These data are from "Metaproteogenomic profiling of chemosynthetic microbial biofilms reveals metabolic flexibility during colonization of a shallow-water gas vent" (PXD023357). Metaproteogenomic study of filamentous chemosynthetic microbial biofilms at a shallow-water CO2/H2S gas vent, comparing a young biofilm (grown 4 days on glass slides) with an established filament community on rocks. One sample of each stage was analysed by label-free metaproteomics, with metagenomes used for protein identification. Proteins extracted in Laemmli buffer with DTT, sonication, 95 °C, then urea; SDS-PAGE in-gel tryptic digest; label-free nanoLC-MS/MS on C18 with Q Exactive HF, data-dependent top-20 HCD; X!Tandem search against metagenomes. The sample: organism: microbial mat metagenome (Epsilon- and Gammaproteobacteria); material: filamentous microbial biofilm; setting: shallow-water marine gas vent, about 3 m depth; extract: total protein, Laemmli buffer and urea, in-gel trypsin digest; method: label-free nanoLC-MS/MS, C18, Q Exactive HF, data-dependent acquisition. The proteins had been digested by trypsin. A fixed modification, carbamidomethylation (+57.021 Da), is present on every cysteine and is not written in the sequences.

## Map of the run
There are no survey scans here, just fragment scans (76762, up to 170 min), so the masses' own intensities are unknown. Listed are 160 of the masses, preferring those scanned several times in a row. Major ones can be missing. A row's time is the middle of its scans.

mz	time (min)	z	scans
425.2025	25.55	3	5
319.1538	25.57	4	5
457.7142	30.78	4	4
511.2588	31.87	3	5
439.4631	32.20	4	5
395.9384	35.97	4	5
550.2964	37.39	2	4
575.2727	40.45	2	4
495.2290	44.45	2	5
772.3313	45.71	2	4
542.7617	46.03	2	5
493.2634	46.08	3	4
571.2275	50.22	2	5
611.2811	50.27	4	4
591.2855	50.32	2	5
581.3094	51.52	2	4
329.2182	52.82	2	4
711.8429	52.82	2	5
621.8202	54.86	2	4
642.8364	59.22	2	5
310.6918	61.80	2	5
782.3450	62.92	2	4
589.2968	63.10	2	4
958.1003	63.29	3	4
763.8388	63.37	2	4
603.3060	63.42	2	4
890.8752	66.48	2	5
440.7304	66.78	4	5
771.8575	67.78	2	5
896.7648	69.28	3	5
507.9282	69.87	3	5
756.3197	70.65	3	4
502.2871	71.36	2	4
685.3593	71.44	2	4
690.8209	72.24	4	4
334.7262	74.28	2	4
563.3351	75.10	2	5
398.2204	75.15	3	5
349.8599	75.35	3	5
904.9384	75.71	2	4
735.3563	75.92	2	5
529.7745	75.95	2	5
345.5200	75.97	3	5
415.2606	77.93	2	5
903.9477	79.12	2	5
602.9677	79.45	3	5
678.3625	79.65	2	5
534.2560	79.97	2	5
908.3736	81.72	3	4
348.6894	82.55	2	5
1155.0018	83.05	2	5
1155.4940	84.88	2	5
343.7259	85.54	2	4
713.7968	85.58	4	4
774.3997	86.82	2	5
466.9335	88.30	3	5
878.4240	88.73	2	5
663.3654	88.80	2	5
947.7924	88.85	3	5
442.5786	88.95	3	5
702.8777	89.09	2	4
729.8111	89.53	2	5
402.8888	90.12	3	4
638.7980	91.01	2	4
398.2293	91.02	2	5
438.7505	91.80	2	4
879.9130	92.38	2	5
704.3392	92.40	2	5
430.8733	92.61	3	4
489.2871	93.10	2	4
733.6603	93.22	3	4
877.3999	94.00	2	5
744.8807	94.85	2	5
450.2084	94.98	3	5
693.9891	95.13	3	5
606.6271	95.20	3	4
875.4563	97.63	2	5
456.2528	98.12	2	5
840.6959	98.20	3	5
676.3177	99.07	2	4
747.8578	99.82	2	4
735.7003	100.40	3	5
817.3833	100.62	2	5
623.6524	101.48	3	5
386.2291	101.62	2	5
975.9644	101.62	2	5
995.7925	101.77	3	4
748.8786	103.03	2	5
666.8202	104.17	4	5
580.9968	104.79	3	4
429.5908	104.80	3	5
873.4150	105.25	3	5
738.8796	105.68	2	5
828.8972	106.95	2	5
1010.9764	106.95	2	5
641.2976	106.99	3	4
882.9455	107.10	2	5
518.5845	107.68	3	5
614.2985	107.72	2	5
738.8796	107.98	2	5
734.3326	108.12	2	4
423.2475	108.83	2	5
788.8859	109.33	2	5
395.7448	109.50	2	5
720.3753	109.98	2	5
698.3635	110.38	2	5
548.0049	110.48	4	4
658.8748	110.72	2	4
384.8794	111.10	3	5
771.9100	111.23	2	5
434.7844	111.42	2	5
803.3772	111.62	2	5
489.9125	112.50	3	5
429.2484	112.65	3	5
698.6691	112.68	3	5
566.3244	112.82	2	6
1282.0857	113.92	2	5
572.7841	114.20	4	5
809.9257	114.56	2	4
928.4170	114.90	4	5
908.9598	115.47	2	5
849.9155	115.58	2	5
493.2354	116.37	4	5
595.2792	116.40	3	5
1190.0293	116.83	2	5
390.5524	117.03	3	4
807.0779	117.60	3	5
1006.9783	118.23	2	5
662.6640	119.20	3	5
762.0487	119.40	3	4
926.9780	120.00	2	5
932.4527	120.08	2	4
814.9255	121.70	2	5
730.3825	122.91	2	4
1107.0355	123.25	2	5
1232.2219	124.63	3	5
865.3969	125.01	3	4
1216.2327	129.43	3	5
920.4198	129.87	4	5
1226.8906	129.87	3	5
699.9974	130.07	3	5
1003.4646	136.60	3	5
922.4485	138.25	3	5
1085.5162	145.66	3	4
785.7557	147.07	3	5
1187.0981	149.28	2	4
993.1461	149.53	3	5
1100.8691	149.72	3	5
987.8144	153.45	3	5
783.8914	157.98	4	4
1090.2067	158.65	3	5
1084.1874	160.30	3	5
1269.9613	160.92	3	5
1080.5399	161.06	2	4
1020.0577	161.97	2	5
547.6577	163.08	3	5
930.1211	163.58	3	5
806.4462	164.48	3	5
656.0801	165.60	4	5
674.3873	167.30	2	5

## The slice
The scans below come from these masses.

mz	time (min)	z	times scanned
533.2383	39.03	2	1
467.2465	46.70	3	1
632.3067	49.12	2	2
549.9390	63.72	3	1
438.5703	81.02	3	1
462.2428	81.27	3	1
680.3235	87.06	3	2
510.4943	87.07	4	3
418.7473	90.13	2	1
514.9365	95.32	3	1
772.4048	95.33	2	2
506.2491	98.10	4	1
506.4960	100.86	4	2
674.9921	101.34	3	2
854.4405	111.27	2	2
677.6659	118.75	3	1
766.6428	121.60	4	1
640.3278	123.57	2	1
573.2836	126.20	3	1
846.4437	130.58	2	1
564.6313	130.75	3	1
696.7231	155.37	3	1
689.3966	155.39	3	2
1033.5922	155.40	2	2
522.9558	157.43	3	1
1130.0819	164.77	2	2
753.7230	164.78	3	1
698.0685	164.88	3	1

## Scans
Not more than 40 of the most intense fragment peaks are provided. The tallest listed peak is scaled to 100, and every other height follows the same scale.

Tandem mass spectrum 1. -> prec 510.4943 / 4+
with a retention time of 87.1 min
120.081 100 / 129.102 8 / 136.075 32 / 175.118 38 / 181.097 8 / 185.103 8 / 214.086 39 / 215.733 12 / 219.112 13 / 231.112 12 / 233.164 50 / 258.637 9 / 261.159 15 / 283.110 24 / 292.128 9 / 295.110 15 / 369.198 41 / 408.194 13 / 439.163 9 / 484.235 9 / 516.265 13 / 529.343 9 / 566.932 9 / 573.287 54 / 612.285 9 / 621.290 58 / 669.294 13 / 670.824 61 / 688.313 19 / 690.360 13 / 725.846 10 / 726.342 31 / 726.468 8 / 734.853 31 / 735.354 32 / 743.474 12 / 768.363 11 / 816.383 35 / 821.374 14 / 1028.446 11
Peak assignments: 175.118 [y1 +R], 369.198 [y3 +GH], 185.103 [y3²⁺], 516.265 [y4 +F], 258.637 [y4²⁺], 573.287 [y5 +G], 688.313 [y6 +N(deam)], 1028.446 [y9 +PNE], 621.290 [y11²⁺ +GR], 670.824 [y12²⁺ +V], 734.853 [y13²⁺ +Q], 816.383 [y14²⁺ +Y], 261.159 [b2 +LF], 408.194 [b3 +M(ox)], 612.285 [y11-H2O²⁺], 725.846 [y13-H2O²⁺], 726.342 [y13-NH3²⁺], 233.164 [a2], 292.128 [int YQ], 295.110 [int FM(ox)], 439.163 [int M(ox)YQ], 120.081 [immonium F], 136.075 [immonium Y], 735.354 [y13²⁺ isotope]
Putative peptide: LFM(ox)YQVGRPNEN(deam)GFGHR
Conf.: 99%
Alternatives: -

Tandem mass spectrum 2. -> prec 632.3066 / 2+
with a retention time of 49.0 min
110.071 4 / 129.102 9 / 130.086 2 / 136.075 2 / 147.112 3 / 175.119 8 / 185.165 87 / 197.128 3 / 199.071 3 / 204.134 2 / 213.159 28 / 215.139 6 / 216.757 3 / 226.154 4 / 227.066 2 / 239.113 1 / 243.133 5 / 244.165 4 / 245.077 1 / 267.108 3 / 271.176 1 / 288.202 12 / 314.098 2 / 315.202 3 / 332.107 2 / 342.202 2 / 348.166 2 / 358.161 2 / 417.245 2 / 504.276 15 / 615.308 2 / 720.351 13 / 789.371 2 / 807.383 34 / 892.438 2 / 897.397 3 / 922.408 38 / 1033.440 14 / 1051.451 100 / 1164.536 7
Peak assignments: 175.119 [y1 +R], 288.202 [y2 +I], 417.245 [y3 +E], 504.276 [y4 +S], 720.351 [y6 +SE], 807.383 [y7 +S], 922.408 [y8 +D], 1051.451 [y9 +E], 1164.536 [y10 +I], 213.159 [b2 +VI], 342.202 [b3 +E], 271.176 [y2-NH3], 615.308 [y5-H2O], 789.371 [y7-H2O], 1033.440 [y9-H2O], 185.165 [a2], 215.139 [int IE-CO], 227.066 [int ED-H2O], 243.133 [int IE], 245.077 [int ED], 314.098 [int EDS-H2O], 332.107 [int EDS], 358.161 [int IED]
Putative peptide: VIEDSSESEIR
Conf.: 99%
Alternatives: -

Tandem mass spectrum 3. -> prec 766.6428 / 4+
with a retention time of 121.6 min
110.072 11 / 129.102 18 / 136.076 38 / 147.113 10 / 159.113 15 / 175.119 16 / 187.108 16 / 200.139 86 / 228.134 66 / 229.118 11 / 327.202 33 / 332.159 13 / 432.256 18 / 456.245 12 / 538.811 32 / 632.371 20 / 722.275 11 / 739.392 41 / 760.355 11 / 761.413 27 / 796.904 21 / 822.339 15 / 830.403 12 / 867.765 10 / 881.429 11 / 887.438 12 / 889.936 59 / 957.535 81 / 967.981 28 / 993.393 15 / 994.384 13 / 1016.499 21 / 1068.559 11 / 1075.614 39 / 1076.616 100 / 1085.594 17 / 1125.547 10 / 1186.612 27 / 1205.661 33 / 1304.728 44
Peak assignments: 175.119 [y1 +R], 432.256 [y4 +SGL], 632.371 [y6 +TV], 761.413 [y7 +E], 957.535 [y9 +PV], 1085.594 [y10 +Q], 739.392 [y14²⁺], 796.904 [y15²⁺ +D], 889.936 [y17²⁺ +GE], 967.981 [y19²⁺ +GV], 1125.547 [y22²⁺ +DSI], 867.765 [y25³⁺ +LTH], 187.108 [b2 +VS], 1016.499 [b9], 1186.612 [b11 +IG], 1068.559 [y10-NH3], 881.429 [y17-NH3²⁺], 332.159 [b3-H2O], 159.113 [a2], 229.118 [int VE], 327.202 [int IGVG], 110.072 [immonium H], 136.076 [immonium Y]
Putative peptide: VSYILTHDSIGVGEDGPTHQPVETVSGLR
Conf.: 99%
Alternatives: -

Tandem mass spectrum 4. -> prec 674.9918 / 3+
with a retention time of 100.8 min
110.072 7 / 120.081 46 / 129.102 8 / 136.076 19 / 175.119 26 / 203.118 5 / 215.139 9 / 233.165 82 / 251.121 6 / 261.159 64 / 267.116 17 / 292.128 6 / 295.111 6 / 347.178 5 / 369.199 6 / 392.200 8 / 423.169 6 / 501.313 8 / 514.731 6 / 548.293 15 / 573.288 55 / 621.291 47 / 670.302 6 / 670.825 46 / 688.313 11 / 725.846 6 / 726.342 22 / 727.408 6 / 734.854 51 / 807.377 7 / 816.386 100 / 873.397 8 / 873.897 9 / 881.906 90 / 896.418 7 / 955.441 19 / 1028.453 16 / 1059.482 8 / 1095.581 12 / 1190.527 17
Compared with scan 1, the neutral mass is about 15.99 Da lighter. The peaks in common include scan 1's y3, y5, y6, y9, y11²⁺, y12²⁺, y13²⁺ and y14²⁺. Shifted by that mass: that scan's b3 to 392.200.
Peak assignments: 175.119 [y1 +R], 369.199 [y3 +GH], 573.288 [y5 +GF], 688.313 [y6 +N(deam)], 1028.453 [y9 +PNE], 514.731 [y9²⁺], 621.291 [y11²⁺ +GR], 670.825 [y12²⁺ +V], 734.854 [y13²⁺ +Q], 816.386 [y14²⁺ +Y], 881.906 [y15²⁺ +M], 955.441 [y16²⁺ +F], 261.159 [b2 +LF], 392.200 [b3 +M], 725.846 [b12²⁺], 726.342 [y13-NH3²⁺], 807.377 [y14-H2O²⁺], 873.397 [y15-NH3²⁺], 233.165 [a2], 267.116 [int MY-CO], 292.128 [int YQ], 295.111 [int MY], 423.169 [int MYQ], 110.072 [immonium H], 120.081 [immonium F], 136.076 [immonium Y], 873.897 [y15-NH3²⁺ isotope]
Putative peptide: LFMYQVGRPNEN(deam)GFGHR
Conf.: 99%
Alternatives: -

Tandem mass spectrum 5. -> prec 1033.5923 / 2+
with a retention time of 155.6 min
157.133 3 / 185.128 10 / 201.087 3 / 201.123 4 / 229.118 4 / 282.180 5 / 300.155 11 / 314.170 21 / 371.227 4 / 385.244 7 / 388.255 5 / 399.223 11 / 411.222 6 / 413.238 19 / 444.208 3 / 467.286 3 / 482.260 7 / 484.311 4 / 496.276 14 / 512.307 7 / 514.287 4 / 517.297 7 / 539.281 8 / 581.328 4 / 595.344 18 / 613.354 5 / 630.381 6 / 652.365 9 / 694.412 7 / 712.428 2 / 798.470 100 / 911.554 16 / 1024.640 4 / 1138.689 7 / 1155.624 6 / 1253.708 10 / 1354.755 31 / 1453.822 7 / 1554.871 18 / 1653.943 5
Peak assignments: 388.255 [y3 +QLK], 517.297 [y4 +E], 630.381 [y5 +L], 798.470 [y7 +PA], 911.554 [y8 +I], 1024.640 [y9 +L], 1138.689 [y10 +N], 1253.708 [y11 +D], 1354.755 [y12 +T], 1453.822 [y13 +V], 1554.871 [y14 +T], 1653.943 [y15 +V], 185.128 [b2 +IA], 314.170 [b3 +E], 413.238 [b4 +V], 512.307 [b5 +V], 613.354 [b6 +T], 712.428 [b7 +V], 1155.624 [b11], 371.227 [y3-NH3], 595.344 [b6-H2O], 694.412 [b7-H2O], 157.133 [a2], 385.244 [a4], 484.311 [a5], 201.087 [int AE], 201.123 [int VT], 229.118 [int EV], 282.180 [int IPA], 300.155 [int AEV], 399.223 [int AEVV], 411.222 [int PALE], 444.208 [int TDNL], 539.281 [int PALEQ], 652.365 [int PALEQL]
Putative peptide: IAEVVTVTDNLIPALEQLK
Conf.: 99%
Alternatives: -

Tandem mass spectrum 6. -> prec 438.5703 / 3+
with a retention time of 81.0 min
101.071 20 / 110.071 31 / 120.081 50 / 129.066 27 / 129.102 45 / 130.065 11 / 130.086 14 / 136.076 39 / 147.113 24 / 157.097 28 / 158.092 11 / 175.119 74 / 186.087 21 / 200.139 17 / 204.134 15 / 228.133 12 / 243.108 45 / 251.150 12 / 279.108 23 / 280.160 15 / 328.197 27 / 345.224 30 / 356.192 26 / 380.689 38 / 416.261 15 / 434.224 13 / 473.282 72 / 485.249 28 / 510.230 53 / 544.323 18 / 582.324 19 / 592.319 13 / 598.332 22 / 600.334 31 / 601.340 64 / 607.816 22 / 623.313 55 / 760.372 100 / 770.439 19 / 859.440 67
Peak assignments: 175.119 [y1 +R], 510.230 [y4 +GYD], 623.313 [y5 +I], 760.372 [y6 +H], 380.689 [y6²⁺], 859.440 [y7 +V], 607.816 [y11²⁺], 157.097 [b2 +VG], 228.133 [b3 +A], 158.092 [y1-NH3], 129.102 [a2], 200.139 [a3], 101.071 [int GA-CO], 129.066 [int GA], 186.087 [int AN], 243.108 [int GAN], 251.150 [int HI], 356.192 [int GANI], 110.071 [immonium H], 136.076 [immonium Y]
Putative peptide: VGANIVHIGYDR
Conf.: 99%
Alternatives: -

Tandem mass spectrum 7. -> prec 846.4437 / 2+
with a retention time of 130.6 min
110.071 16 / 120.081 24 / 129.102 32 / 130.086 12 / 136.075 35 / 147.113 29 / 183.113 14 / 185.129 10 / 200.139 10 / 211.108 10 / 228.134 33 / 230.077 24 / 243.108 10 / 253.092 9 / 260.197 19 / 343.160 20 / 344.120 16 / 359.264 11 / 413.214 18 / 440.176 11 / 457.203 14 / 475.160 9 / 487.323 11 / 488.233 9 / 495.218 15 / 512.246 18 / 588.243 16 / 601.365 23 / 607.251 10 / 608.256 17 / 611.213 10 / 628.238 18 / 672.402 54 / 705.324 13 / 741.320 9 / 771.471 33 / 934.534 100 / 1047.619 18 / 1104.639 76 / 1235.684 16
Peak assignments: 147.113 [y1 +K], 260.197 [y2 +I], 359.264 [y3 +V], 487.323 [y4 +Q], 601.365 [y5 +N], 672.402 [y6 +A], 771.471 [y7 +V], 934.534 [y8 +Y], 1047.619 [y9 +I], 1104.639 [y10 +G], 1235.684 [y11 +M], 228.134 [b2 +LN], 343.160 [b3 +D], 457.203 [b4 +N], 588.243 [b5 +M], 129.102 [y1-H2O], 130.086 [y1-NH3], 211.108 [b2-NH3], 440.176 [b4-NH3], 628.238 [b6-NH3], 741.320 [b7-NH3], 200.139 [a2], 230.077 [int ND], 243.108 [int NQ], 344.120 [int NDN], 413.214 [int VANQ], 475.160 [int NDNM], 136.075 [immonium Y]
Putative peptide: LNDNMGIYVANQVIK
Conf.: 99%
Alternatives: -

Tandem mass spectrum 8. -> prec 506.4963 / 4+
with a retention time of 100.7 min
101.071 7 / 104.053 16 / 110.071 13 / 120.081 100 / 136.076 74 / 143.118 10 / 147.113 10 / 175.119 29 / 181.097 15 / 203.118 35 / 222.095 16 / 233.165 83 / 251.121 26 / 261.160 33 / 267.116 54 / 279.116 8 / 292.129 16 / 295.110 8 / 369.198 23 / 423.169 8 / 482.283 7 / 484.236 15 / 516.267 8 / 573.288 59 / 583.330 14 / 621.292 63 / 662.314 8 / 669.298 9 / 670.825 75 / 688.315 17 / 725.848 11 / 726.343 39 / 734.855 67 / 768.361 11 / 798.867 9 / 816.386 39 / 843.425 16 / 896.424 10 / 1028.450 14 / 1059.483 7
Same neutral mass as scan 4, at another charge and at about the same time. Shared peaks include that scan's y3, y5, y6, y9, y11²⁺, y12²⁺, y13²⁺ and y14²⁺.
Peak assignments: 175.119 [y1 +R], 369.198 [y3 +GH], 516.267 [y4 +F], 573.288 [y5 +G], 688.315 [y6 +N(deam)], 1028.450 [y9 +PNE], 621.292 [y11²⁺ +GR], 670.825 [y12²⁺ +V], 734.855 [y13²⁺ +Q], 816.386 [y14²⁺ +Y], 261.160 [b2 +LF], 725.848 [b12²⁺], 662.314 [y12-NH3²⁺], 726.343 [y13-NH3²⁺], 233.165 [a2], 251.121 [int FM-CO], 267.116 [int MY-CO], 279.116 [int FM], 292.129 [int YQ], 295.110 [int MY], 423.169 [int MYQ], 101.071 [immonium Q], 104.053 [immonium M], 110.071 [immonium H], 120.081 [immonium F], 136.076 [immonium Y]
Putative peptide: LFMYQVGRPNEN(deam)GFGHR
Conf.: 99%
Alternatives: -

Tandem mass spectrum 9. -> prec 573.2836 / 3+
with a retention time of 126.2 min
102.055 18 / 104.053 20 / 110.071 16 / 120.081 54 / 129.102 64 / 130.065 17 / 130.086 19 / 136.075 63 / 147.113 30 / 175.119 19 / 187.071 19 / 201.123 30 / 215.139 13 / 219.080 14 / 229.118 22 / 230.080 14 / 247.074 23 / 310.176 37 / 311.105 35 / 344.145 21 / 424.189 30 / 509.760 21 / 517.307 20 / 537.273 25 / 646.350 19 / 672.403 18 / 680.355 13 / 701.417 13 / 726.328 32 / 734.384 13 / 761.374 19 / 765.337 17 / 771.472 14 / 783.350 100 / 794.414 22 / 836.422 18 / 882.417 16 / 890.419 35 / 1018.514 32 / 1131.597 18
Peak assignments: 147.113 [y1 +K], 310.176 [y2 +Y], 726.328 [y6], 783.350 [y7 +G], 882.417 [y8 +V], 311.105 [b2 +YM(ox)], 424.189 [b3 +I], 537.273 [b4 +L], 836.422 [b7 +LGE], 129.102 [y1-H2O], 130.086 [y1-NH3], 765.337 [y7-H2O], 187.071 [int GE], 201.123 [int EV-CO], 229.118 [int EV], 102.055 [immonium E], 104.053 [immonium M], 136.075 [immonium Y]
Putative peptide: YM(ox)ILLGEVGGTEEYK
Conf.: 50%
Alternatives: YM(ox)LLLGEVGGTEEYK (prob. 50%)

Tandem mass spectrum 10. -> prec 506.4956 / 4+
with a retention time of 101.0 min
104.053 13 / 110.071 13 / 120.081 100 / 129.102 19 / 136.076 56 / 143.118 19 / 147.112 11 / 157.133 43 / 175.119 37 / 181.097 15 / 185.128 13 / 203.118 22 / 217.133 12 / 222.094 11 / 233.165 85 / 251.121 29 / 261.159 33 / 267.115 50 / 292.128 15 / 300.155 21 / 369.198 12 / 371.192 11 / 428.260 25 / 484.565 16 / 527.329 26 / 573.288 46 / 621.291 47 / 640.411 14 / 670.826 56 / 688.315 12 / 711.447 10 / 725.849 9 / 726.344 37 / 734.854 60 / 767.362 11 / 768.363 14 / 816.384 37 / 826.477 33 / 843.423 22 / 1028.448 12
Same neutral mass as scan 4, in a different charge state and at about the same time. The peaks in common include that scan's y3, y5, y6, y9, y11²⁺, y12²⁺, y13²⁺ and y14²⁺.
Peak assignments: 175.119 [y1 +R], 369.198 [y3 +GH], 573.288 [y5 +GF], 688.315 [y6 +N(deam)], 1028.448 [y9 +PNE], 621.291 [y11²⁺ +GR], 670.826 [y12²⁺ +V], 734.854 [y13²⁺ +Q], 816.384 [y14²⁺ +Y], 261.159 [b2 +LF], 726.344 [y13-NH3²⁺], 233.165 [a2], 292.128 [int YQ], 104.053 [immonium M], 110.071 [immonium H], 120.081 [immonium F], 136.076 [immonium Y]
Putative peptide: LFMYQVGRPNEN(deam)GFGHR
Conf.: 99%
Alternatives: -

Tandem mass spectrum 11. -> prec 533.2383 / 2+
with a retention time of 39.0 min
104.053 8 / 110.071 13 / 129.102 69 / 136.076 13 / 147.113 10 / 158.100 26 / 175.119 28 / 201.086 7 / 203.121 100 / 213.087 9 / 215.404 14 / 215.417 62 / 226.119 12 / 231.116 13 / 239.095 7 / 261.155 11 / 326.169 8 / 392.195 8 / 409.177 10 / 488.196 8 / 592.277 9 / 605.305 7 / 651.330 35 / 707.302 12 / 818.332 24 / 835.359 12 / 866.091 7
Peak assignments: 147.113 [y1 +K], 261.155 [y2 +N], 392.195 [y3 +M], 592.277 [y5 +AE], 707.302 [y6 +D], 835.359 [y7 +Q], 231.116 [b2 +MV], 129.102 [y1-H2O], 818.332 [y7-NH3], 409.177 [y7-H2O²⁺], 203.121 [a2], 201.086 [int AE], 104.053 [immonium M]
Putative peptide: MVQDAEMNK
Conf.: 99%
Alternatives: -

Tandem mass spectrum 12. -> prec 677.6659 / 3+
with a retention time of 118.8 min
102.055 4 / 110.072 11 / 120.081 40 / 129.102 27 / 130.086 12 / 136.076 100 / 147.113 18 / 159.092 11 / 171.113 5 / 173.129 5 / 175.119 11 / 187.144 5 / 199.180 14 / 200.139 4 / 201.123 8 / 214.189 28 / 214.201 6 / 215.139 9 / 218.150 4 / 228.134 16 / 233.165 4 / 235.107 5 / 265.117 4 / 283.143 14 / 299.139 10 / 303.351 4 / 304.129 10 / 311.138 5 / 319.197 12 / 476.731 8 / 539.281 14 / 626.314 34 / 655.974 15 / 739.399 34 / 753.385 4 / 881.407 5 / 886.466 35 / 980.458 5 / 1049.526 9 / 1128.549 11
Peak assignments: 147.113 [y1 +K], 218.150 [y2 +A], 319.197 [y3 +T], 539.281 [y5 +GY], 626.314 [y6 +S], 739.399 [y7 +L], 886.466 [y8 +F], 1049.526 [y9 +Y], 215.139 [b2 +LT], 129.102 [y1-H2O], 130.086 [y1-NH3], 200.139 [y2-H2O], 201.123 [y2-NH3], 187.144 [a2], 265.117 [int YT], 283.143 [int YF-CO], 311.138 [int YF], 102.055 [immonium E], 120.081 [immonium F], 136.076 [immonium Y]
Putative peptide: LTKEQ(deam)AM(ox)YYFLSGYTAK
Conf.: 70%
Alternatives: LTKEQAM(ox)YYFLSGYTAK as its M+1 isotope (prob. 15%)

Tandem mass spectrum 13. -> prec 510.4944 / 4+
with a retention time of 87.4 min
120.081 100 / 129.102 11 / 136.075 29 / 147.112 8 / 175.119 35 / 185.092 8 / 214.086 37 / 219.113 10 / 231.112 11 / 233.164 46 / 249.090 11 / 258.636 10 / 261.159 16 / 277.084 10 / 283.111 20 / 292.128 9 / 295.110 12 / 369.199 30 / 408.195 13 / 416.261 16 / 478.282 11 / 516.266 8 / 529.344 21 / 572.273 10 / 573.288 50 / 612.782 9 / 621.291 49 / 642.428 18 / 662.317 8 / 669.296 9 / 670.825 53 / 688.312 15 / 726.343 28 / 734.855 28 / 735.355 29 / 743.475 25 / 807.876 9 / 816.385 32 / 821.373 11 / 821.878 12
The same precursor as scan 1 and at about the same time. Shared peaks include scan 1's y4, y4²⁺, y5, y6, y11²⁺, y12²⁺, y13²⁺ and y14²⁺.
Peak assignments: 175.119 [y1 +R], 369.199 [y3 +GH], 516.266 [y4 +F], 258.636 [y4²⁺], 573.288 [y5 +G], 688.312 [y6 +N(deam)], 621.291 [y11²⁺], 670.825 [y12²⁺ +V], 734.855 [y13²⁺ +Q], 816.385 [y14²⁺ +Y], 261.159 [b2 +LF], 408.195 [b3 +M(ox)], 612.782 [y11-NH3²⁺], 662.317 [y12-NH3²⁺], 726.343 [y13-NH3²⁺], 807.876 [y14-NH3²⁺], 233.164 [a2], 292.128 [int YQ], 295.110 [int FM(ox)], 120.081 [immonium F], 136.075 [immonium Y], 735.355 [y13²⁺ isotope]
Putative peptide: LFM(ox)YQVGRPNEN(deam)GFGHR
Conf.: 99%
Alternatives: -

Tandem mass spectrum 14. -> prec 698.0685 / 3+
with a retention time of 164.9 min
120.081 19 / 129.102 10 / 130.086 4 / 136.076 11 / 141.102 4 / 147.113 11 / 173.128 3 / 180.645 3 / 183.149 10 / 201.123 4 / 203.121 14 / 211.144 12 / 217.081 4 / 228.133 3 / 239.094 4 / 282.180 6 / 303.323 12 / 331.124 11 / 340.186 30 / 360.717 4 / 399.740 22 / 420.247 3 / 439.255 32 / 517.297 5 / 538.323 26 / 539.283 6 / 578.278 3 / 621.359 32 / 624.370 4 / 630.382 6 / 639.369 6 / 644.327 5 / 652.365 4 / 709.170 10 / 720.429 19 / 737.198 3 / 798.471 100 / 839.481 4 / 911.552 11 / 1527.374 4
Compared with scan 5, the neutral mass is about 26.01 Da heavier. The peaks in common include scan 5's y4, y5, y7 and y8. Moved by the same mass: that scan's b2 to 211.144, b3 to 340.186, b4 to 439.255, b5 to 538.323, b6 to 639.369.
Peak assignments: 147.113 [y1 +K], 517.297 [y4 +EQL], 630.382 [y5 +L], 798.471 [y7 +PA], 399.740 [y7²⁺], 911.552 [y8 +I], 211.144 [b2 +(+26)-IA], 340.186 [b3 +E], 439.255 [b4 +V], 538.323 [b5 +V], 639.369 [b6 +T], 839.481 [b8 +VT], 129.102 [y1-H2O], 130.086 [y1-NH3], 621.359 [b6-H2O], 720.429 [b7-H2O], 183.149 [a2], 173.128 [int VT-CO], 201.123 [int VT], 217.081 [int TD], 228.133 [int NL], 282.180 [int IPA], 331.124 [int TDN], 539.283 [int PALEQ], 652.365 [int PALEQL]
Putative peptide: (+26)-IAEVVTVTDNLIPALEQLK
Conf.: 85%
Alternatives: -

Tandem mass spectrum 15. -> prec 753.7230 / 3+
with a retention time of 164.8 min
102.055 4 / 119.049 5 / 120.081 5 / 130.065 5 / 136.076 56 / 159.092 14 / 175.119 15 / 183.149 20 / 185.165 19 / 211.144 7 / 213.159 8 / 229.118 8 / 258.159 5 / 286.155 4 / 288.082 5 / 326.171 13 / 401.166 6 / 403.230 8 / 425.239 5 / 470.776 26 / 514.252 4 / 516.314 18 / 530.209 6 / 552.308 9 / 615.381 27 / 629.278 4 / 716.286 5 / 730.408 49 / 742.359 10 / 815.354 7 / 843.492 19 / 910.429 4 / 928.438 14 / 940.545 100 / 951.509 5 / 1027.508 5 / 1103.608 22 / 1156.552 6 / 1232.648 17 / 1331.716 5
Peak assignments: none made
Putative peptide: unidentified

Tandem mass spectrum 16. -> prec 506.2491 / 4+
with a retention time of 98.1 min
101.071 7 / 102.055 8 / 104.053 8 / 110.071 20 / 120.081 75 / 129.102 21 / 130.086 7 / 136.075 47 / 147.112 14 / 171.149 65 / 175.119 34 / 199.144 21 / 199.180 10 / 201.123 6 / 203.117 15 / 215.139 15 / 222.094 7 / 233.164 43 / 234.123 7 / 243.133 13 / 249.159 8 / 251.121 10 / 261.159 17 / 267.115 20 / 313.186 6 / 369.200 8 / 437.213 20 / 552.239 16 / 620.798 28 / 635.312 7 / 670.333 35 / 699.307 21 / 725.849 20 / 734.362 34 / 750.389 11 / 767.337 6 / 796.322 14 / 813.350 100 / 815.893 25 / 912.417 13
Compared with scan 10, this peptide measures about 0.99 Da lighter. Recurring here: scan 10's b2, y1 and y3. Moved by the same mass, divided by the ion's charge: scan 10's y11²⁺ to 620.798, y12²⁺ to 670.333, y13²⁺ to 734.362, y14²⁺ to 815.893.
Peak assignments: 175.119 [y1 +R], 369.200 [y3 +GH], 620.798 [y11²⁺], 670.333 [y12²⁺ +V], 734.362 [y13²⁺ +Q], 815.893 [y14²⁺ +Y], 261.159 [b2 +LF], 725.849 [y13-NH3²⁺], 233.164 [a2], 101.071 [immonium Q], 102.055 [immonium E], 104.053 [immonium M], 110.071 [immonium H], 120.081 [immonium F], 136.075 [immonium Y]
Putative peptide: LFMYQVGRPNENGFGHR
Conf.: 90%
Alternatives: -

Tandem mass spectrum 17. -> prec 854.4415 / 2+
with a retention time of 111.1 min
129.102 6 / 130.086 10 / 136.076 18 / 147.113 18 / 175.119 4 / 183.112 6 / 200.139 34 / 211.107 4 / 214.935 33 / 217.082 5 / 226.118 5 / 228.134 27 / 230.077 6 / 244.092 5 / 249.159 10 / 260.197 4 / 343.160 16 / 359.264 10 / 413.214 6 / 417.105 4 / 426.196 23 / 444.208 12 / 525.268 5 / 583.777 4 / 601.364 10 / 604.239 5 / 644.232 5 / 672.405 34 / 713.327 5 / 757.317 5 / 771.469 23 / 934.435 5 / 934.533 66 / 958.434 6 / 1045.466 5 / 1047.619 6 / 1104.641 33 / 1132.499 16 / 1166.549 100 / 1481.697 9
Against scan 7, the neutral mass is about 16.00 Da heavier. Shared peaks include that scan's y2, y3, y5, y6, y7, y8, y9 and y10. Shifted by that mass: scan 7's b5 to 604.239.
Peak assignments: 147.113 [y1 +K], 260.197 [y2 +I], 359.264 [y3 +V], 601.364 [y5 +NQ], 672.405 [y6 +A], 771.469 [y7 +V], 934.533 [y8 +Y], 1047.619 [y9 +I], 1104.641 [y10 +G], 228.134 [b2 +LN], 343.160 [b3 +D], 604.239 [b5 +NM(ox)], 129.102 [y1-H2O], 130.086 [y1-NH3], 211.107 [b2-NH3], 644.232 [b6-NH3], 757.317 [b7-NH3], 200.139 [a2], 230.077 [int ND], 413.214 [int VANQ], 136.076 [immonium Y]
Putative peptide: LNDNM(ox)GIYVANQVIK
Conf.: 99%
Alternatives: -

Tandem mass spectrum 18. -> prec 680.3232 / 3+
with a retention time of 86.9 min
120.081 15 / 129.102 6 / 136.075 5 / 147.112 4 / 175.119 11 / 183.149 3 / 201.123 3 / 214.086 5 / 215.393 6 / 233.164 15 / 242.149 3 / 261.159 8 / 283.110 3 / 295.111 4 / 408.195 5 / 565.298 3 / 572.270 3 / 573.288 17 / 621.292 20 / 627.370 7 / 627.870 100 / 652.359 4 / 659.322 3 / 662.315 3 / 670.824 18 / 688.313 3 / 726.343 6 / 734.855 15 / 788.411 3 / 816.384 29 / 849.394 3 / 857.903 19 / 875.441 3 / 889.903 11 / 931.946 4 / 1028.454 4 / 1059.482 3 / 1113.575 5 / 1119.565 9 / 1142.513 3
The same neutral mass as scan 1, at another charge and at about the same time. The peaks in common include that scan's y1, y5, y6, y9, y11²⁺, y12²⁺, y13²⁺ and y14²⁺.
Peak assignments: 175.119 [y1 +R], 573.288 [y5], 688.313 [y6 +N(deam)], 1028.454 [y9 +PNE], 621.292 [y11²⁺ +GR], 670.824 [y12²⁺ +V], 734.855 [y13²⁺ +Q], 816.384 [y14²⁺ +Y], 889.903 [y15²⁺ +M(ox)], 261.159 [b2 +LF], 408.195 [b3 +M(ox)], 662.315 [y12-NH3²⁺], 726.343 [y13-NH3²⁺], 857.903 [y15-CH4SO²⁺], 233.164 [a2], 295.111 [int FM(ox)], 120.081 [immonium F], 136.075 [immonium Y]
Putative peptide: LFM(ox)YQVGRPNEN(deam)GFGHR
Conf.: 99%
Alternatives: -

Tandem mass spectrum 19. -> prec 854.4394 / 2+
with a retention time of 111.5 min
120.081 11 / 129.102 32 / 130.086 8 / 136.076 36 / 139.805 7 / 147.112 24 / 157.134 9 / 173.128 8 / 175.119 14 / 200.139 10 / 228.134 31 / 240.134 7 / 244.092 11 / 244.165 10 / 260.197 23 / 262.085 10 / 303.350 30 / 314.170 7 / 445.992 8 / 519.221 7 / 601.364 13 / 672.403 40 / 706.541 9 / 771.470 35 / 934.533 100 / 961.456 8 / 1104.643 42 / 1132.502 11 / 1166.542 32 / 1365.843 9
The same precursor as scan 17 and at about the same time. Shared peaks include scan 17's b2, y1, y2, y5, y6, y7, y8 and y10.
Peak assignments: 147.112 [y1 +K], 260.197 [y2 +I], 601.364 [y5 +NQV], 672.403 [y6 +A], 771.470 [y7 +V], 934.533 [y8 +Y], 1104.643 [y10 +GI], 228.134 [b2 +LN], 129.102 [y1-H2O], 130.086 [y1-NH3], 200.139 [a2], 262.085 [int NM(ox)], 136.076 [immonium Y]
Putative peptide: LNDNM(ox)GIYVANQVIK
Conf.: 99%
Alternatives: -

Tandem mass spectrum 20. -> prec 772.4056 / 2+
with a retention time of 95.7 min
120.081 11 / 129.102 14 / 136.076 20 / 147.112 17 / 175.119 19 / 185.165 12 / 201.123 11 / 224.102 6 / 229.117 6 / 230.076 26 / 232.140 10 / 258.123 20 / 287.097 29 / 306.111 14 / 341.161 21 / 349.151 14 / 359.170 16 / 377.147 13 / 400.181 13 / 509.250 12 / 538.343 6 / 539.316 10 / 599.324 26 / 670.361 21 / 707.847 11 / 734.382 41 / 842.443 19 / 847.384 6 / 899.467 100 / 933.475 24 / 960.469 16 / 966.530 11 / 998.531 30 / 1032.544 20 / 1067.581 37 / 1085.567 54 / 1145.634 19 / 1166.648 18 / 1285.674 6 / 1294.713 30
Peak assignments: 175.119 [y1 +R], 538.343 [y4 +HLI], 966.530 [y8], 1067.581 [y9 +T], 1166.648 [y10 +V], 1294.713 [y12 +GA], 306.111 [b3 +TM(ox)G], 377.147 [b4 +A], 349.151 [a4]
Putative peptide: TM(ox)GAVTEEGLHLIR as its M+1 isotope
Conf.: 99%
Alternatives: -

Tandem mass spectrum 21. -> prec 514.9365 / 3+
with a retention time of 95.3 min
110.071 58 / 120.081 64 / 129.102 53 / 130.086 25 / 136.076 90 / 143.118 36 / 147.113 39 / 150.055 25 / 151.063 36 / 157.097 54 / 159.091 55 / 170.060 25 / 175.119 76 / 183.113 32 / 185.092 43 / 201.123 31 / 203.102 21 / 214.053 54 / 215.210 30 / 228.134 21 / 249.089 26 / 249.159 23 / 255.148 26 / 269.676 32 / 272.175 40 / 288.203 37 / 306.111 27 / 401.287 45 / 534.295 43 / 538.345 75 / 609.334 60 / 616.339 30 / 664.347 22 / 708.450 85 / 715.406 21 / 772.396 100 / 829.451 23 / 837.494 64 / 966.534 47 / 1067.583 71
Peak assignments: 175.119 [y1 +R], 288.203 [y2 +I], 401.287 [y3 +L], 538.345 [y4 +H], 269.676 [y4²⁺], 708.450 [y6 +GL], 837.494 [y7 +E], 966.534 [y8 +E], 1067.583 [y9 +T], 534.295 [y9²⁺], 249.089 [b2 +TM(ox)], 306.111 [b3 +G], 185.092 [b2-CH4SO], 228.134 [int GAV], 110.071 [immonium H]
Putative peptide: TM(ox)GAVTEEGLHLIR
Conf.: 99%
Alternatives: -

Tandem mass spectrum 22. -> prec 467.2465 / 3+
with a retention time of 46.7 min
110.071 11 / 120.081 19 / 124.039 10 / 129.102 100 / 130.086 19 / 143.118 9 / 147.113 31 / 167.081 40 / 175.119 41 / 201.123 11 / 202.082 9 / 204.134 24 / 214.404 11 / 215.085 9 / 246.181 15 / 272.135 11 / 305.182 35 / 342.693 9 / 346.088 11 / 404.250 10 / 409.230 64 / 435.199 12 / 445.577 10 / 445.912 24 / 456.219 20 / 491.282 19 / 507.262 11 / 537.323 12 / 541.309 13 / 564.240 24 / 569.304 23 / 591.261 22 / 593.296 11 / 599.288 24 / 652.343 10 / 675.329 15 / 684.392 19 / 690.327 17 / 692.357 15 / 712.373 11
Peak assignments: 175.119 [y1 +R], 409.230 [y3 +PH], 537.323 [y4 +K], 684.392 [y5 +F], 272.135 [b2 +RD], 456.219 [b4 +PS], 569.304 [b5 +I], 652.343 [b6-CH4SO], 541.309 [a5], 445.912 [precursor-CH4SO³⁺], 110.071 [immonium H], 120.081 [immonium F]
Putative peptide: RDPSIM(ox)FKPHR
Conf.: 99%
Alternatives: -

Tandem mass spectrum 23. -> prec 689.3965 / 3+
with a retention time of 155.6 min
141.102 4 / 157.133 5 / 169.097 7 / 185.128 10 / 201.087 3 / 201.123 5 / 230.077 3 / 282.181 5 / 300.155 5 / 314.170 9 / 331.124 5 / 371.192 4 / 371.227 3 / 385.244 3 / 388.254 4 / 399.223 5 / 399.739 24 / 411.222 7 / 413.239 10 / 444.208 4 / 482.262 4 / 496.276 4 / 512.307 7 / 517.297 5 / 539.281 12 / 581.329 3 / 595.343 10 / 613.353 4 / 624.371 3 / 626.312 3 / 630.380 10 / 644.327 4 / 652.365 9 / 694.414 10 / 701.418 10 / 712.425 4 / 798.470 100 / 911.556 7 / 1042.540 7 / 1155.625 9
Same neutral mass as scan 5, at another charge and at about the same time. Shared peaks include scan 5's b6, b7, b11, y3, y4, y5, y7 and y8.
Peak assignments: 388.254 [y3 +QLK], 517.297 [y4 +E], 630.380 [y5 +L], 701.418 [y6 +A], 798.470 [y7 +P], 399.739 [y7²⁺], 911.556 [y8 +I], 185.128 [b2 +IA], 314.170 [b3 +E], 413.239 [b4 +V], 512.307 [b5 +V], 613.353 [b6 +T], 712.425 [b7 +V], 1042.540 [b10 +TDN], 1155.625 [b11 +L], 371.227 [y3-NH3], 595.343 [b6-H2O], 694.414 [b7-H2O], 157.133 [a2], 385.244 [a4], 141.102 [int PA-CO], 169.097 [int PA], 201.087 [int AE], 201.123 [int VT], 230.077 [int DN], 282.181 [int IPA], 300.155 [int AEV], 331.124 [int TDN], 371.192 [int LEQ], 399.223 [int AEVV], 411.222 [int PALE], 444.208 [int TDNL], 539.281 [int PALEQ], 652.365 [int PALEQL]
Putative peptide: IAEVVTVTDNLIPALEQLK
Conf.: 99%
Alternatives: -

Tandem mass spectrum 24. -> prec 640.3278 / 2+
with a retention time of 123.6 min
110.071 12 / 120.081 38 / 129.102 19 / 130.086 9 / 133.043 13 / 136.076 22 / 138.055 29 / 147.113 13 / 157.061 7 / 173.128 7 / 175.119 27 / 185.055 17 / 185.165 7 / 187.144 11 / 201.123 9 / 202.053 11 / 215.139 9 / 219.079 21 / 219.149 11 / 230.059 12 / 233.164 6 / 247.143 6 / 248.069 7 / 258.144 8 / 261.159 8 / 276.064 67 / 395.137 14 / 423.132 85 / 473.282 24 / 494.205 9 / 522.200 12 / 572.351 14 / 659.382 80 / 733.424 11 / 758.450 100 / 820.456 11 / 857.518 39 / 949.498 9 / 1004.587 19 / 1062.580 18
Peak assignments: 175.119 [y1 +R], 473.282 [y5], 572.351 [y6 +V], 659.382 [y7 +S], 758.450 [y8 +V], 857.518 [y9 +V], 1004.587 [y10 +F], 276.064 [b2 +CD], 423.132 [b3 +F], 522.200 [b4 +V], 133.043 [a1], 248.069 [a2], 395.137 [a3], 494.205 [a4], 219.149 [int FV-CO], 247.143 [int FV], 120.081 [immonium F]
Putative peptide: CDFVVSVGGALR
Conf.: 99%
Alternatives: -

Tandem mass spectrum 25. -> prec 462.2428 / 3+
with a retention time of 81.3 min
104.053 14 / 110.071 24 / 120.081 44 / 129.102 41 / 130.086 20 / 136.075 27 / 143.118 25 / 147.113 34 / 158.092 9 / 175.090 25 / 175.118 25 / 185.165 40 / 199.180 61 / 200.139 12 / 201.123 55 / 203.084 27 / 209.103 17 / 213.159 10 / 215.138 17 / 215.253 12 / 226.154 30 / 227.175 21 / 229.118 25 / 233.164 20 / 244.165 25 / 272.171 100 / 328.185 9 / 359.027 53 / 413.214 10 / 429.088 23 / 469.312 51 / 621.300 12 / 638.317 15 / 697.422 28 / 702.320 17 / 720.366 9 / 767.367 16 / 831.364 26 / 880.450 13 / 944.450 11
Peak assignments: 147.113 [y1 +K], 413.214 [y3 +HE], 702.320 [y6 +AM(ox)A], 831.364 [y7 +E], 944.450 [y8 +I], 213.159 [b2 +IV], 328.185 [b3 +D], 129.102 [y1-H2O], 130.086 [y1-NH3], 767.367 [y7-CH4SO], 880.450 [y8-CH4SO], 185.165 [a2], 104.053 [immonium M], 110.071 [immonium H]
Putative peptide: IVDIIEAM(ox)AHEK
Conf.: 99%
Alternatives: -

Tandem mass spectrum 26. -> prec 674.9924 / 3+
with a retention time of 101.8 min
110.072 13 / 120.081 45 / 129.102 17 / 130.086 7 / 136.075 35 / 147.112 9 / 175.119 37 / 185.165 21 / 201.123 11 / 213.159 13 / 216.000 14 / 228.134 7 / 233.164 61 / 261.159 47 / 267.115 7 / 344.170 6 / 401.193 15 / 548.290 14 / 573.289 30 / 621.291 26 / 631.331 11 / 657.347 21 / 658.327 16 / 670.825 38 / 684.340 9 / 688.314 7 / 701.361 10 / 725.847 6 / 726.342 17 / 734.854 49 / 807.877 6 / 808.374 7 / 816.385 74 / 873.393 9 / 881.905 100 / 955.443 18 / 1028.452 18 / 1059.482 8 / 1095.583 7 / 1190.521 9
The same neutral mass as scan 8, in a different charge state. Shared peaks include that scan's y1, y5, y6, y9, y11²⁺, y12²⁺, y13²⁺ and y14²⁺.
Peak assignments: 175.119 [y1 +R], 573.289 [y5], 688.314 [y6 +N(deam)], 1028.452 [y9 +PNE], 621.291 [y11²⁺ +GR], 670.825 [y12²⁺ +V], 734.854 [y13²⁺ +Q], 816.385 [y14²⁺ +Y], 881.905 [y15²⁺ +M], 955.443 [y16²⁺ +F], 261.159 [b2 +LF], 725.847 [b12²⁺], 726.342 [y13-NH3²⁺], 807.877 [y14-NH3²⁺], 873.393 [y15-NH3²⁺], 233.164 [a2], 228.134 [int QV], 110.072 [immonium H], 120.081 [immonium F], 136.075 [immonium Y], 808.374 [y14-NH3²⁺ isotope]
Putative peptide: LFMYQVGRPNEN(deam)GFGHR
Conf.: 99%
Alternatives: -

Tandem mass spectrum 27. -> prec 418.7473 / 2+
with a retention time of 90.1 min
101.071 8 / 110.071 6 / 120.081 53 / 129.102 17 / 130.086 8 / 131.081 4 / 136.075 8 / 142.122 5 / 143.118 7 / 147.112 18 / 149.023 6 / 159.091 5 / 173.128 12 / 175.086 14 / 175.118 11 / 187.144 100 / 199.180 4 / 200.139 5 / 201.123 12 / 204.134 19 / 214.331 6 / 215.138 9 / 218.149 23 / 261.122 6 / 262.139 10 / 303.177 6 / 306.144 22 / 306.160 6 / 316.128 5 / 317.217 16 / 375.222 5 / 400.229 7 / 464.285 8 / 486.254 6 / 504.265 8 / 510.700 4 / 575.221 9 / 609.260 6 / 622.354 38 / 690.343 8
Peak assignments: 147.112 [y1 +K], 204.134 [y2 +G], 317.217 [y3 +L], 464.285 [y4 +F], 622.354 [y6 +SA], 215.138 [b2 +TI], 129.102 [y1-H2O], 130.086 [y1-NH3], 187.144 [a2], 173.128 [int IS-CO], 201.123 [int IS], 306.144 [int SAF], 120.081 [immonium F]
Putative peptide: TISAFLGK
Conf.: 90%
Alternatives: -

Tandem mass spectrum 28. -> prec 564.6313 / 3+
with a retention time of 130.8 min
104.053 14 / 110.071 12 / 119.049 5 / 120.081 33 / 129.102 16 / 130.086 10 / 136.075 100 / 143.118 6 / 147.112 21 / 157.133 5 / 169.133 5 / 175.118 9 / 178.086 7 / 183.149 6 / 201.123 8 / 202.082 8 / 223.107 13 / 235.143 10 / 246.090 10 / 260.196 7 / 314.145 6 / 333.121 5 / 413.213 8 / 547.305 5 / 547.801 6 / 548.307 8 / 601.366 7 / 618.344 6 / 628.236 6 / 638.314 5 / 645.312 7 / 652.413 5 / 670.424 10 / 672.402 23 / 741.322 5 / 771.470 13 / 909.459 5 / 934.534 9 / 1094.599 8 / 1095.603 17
Same neutral mass as scan 7, in a different charge state and at about the same time. Recurring here: scan 7's y1, y2, y5, y6, y7 and y8.
Peak assignments: 147.112 [y1 +K], 260.196 [y2 +I], 601.366 [y5 +NQV], 672.402 [y6 +A], 771.470 [y7 +V], 934.534 [y8 +Y], 618.344 [y11²⁺ +MGI], 129.102 [y1-H2O], 130.086 [y1-NH3], 628.236 [b6-NH3], 741.322 [b7-NH3], 246.090 [int NM], 314.145 [int ANQ], 413.213 [int VANQ], 104.053 [immonium M], 136.075 [immonium Y]
Putative peptide: LNDNMGIYVANQVIK
Conf.: 99%
Alternatives: -

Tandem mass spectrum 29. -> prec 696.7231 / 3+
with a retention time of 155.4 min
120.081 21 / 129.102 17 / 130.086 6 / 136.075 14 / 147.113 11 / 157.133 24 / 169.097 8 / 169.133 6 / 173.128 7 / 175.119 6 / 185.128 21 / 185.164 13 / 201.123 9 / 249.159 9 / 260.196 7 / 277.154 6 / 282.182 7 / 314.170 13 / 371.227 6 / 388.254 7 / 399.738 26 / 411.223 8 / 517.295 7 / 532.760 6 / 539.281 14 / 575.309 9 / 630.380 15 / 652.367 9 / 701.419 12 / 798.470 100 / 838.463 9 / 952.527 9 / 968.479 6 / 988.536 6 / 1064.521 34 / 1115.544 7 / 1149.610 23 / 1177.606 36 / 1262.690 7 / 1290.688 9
Compared with scan 5, the neutral mass is about 21.98 Da heavier. Recurring here: scan 5's b2, b3, y3, y4, y5 and y7. Shifted by that mass: that scan's b11 to 1177.606.
Peak assignments: 147.113 [y1 +K], 260.196 [y2 +L], 388.254 [y3 +Q], 517.295 [y4 +E], 630.380 [y5 +L], 701.419 [y6 +A], 798.470 [y7 +P], 399.738 [y7²⁺], 838.463 [y15²⁺], 952.527 [y17²⁺ +EV], 185.128 [b2 +IA], 314.170 [b3 +E], 1064.521 [b10], 1177.606 [b11 +L], 1290.688 [b12 +I], 129.102 [y1-H2O], 130.086 [y1-NH3], 371.227 [y3-NH3], 157.133 [a2], 1149.610 [a11], 1262.690 [a12], 169.097 [int PA], 173.128 [int VT-CO], 201.123 [int VT], 282.182 [int IPA], 411.223 [int PALE], 539.281 [int PALEQ], 652.367 [int PALEQL]
Putative peptide: IAEVVTVTDNLIPALEQLK + a sodium ion in place of a proton (+21.982 Da) (site open)
Conf.: 90%
Alternatives: -

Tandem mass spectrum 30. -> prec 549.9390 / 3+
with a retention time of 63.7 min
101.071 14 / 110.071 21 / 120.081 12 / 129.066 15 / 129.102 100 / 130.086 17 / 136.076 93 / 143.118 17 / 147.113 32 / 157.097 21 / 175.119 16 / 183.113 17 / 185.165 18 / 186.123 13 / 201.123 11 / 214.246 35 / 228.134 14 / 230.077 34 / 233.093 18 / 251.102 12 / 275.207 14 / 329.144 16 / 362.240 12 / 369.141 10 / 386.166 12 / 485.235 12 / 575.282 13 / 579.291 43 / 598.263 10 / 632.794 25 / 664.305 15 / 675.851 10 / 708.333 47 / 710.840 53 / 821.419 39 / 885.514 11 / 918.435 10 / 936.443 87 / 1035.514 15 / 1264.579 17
Peak assignments: 147.113 [y1 +K], 275.207 [y2 +K], 362.240 [y3 +S], 579.291 [y5 +GC], 708.333 [y6 +E], 821.419 [y7 +I], 936.443 [y8 +D], 1035.514 [y9 +V], 575.282 [y10²⁺ +N], 1264.579 [y11 +D], 632.794 [y11²⁺], 710.840 [y13²⁺ +GV], 129.066 [b2 +AG], 228.134 [b3 +V], 129.102 [y1-H2O], 130.086 [y1-NH3], 918.435 [y8-H2O], 101.071 [a2], 157.097 [int GV], 230.077 [int DN], 329.144 [int VDN], 386.166 [int GVDN]
Putative peptide: AGVGVDNVDIEGCSKK
Conf.: 99%
Alternatives: -

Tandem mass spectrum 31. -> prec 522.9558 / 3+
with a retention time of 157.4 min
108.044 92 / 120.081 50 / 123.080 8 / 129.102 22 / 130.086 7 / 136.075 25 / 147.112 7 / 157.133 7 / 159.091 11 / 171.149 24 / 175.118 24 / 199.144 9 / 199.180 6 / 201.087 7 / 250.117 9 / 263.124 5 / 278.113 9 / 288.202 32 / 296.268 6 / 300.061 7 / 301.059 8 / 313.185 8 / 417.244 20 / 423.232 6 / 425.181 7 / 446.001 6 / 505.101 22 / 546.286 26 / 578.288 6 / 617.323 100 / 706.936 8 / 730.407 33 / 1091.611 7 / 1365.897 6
Peak assignments: 175.118 [y1 +R], 288.202 [y2 +I], 417.244 [y3 +E], 546.286 [y4 +Q(deam)], 617.323 [y5 +A], 730.407 [y6 +I], 1091.611 [y9 +FTL], 199.144 [b2 +VV], 313.185 [b3 +N], 171.149 [a2], 201.087 [int AQ(deam)], 250.117 [int NY-CO], 278.113 [int NY], 425.181 [int NYF], 120.081 [immonium F], 136.075 [immonium Y]
Putative peptide: VVNYFTLIAQ(deam)EIR
Conf.: 99%
Alternatives: -

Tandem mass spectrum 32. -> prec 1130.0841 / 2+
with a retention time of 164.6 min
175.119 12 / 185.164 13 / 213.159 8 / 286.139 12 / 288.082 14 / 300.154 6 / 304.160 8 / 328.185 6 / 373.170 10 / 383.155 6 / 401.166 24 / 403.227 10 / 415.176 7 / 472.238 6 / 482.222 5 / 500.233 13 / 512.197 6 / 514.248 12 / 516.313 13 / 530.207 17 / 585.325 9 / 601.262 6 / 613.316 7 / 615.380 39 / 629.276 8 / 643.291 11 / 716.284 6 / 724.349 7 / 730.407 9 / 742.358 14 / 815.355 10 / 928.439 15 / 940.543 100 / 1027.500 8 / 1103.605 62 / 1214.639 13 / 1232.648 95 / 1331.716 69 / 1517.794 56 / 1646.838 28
Peak assignments: none made
Putative peptide: no reliable match

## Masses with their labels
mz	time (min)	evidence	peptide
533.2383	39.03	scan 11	MVQDAEMNK
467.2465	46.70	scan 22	RDPSIM(ox)FKPHR
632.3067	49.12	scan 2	VIEDSSESEIR
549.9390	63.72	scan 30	AGVGVDNVDIEGCSKK
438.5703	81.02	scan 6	VGANIVHIGYDR
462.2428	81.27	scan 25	IVDIIEAM(ox)AHEK
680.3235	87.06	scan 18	LFM(ox)YQVGRPNEN(deam)GFGHR
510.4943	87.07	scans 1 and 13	LFM(ox)YQVGRPNEN(deam)GFGHR
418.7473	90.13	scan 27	TISAFLGK
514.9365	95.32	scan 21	TM(ox)GAVTEEGLHLIR
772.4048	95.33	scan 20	TM(ox)GAVTEEGLHLIR as its M+1 isotope
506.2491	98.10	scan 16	LFMYQVGRPNENGFGHR
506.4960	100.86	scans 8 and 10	LFMYQVGRPNEN(deam)GFGHR
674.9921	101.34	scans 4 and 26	LFMYQVGRPNEN(deam)GFGHR
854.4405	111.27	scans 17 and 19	LNDNM(ox)GIYVANQVIK
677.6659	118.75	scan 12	LTKEQ(deam)AM(ox)YYFLSGYTAK (uncertain)
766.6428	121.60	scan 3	VSYILTHDSIGVGEDGPTHQPVETVSGLR
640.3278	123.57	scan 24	CDFVVSVGGALR
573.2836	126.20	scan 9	YM(ox)ILLGEVGGTEEYK (I or L uncertain)
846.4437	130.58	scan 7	LNDNMGIYVANQVIK
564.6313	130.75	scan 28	LNDNMGIYVANQVIK
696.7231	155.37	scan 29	IAEVVTVTDNLIPALEQLK and a sodium ion in place of a proton (+21.982 Da), position not fixed by the fragments
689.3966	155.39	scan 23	IAEVVTVTDNLIPALEQLK
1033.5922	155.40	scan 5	IAEVVTVTDNLIPALEQLK
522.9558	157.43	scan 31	VVNYFTLIAQ(deam)EIR
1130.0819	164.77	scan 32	unknown
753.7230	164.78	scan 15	unknown
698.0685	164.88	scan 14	(+26)-IAEVVTVTDNLIPALEQLK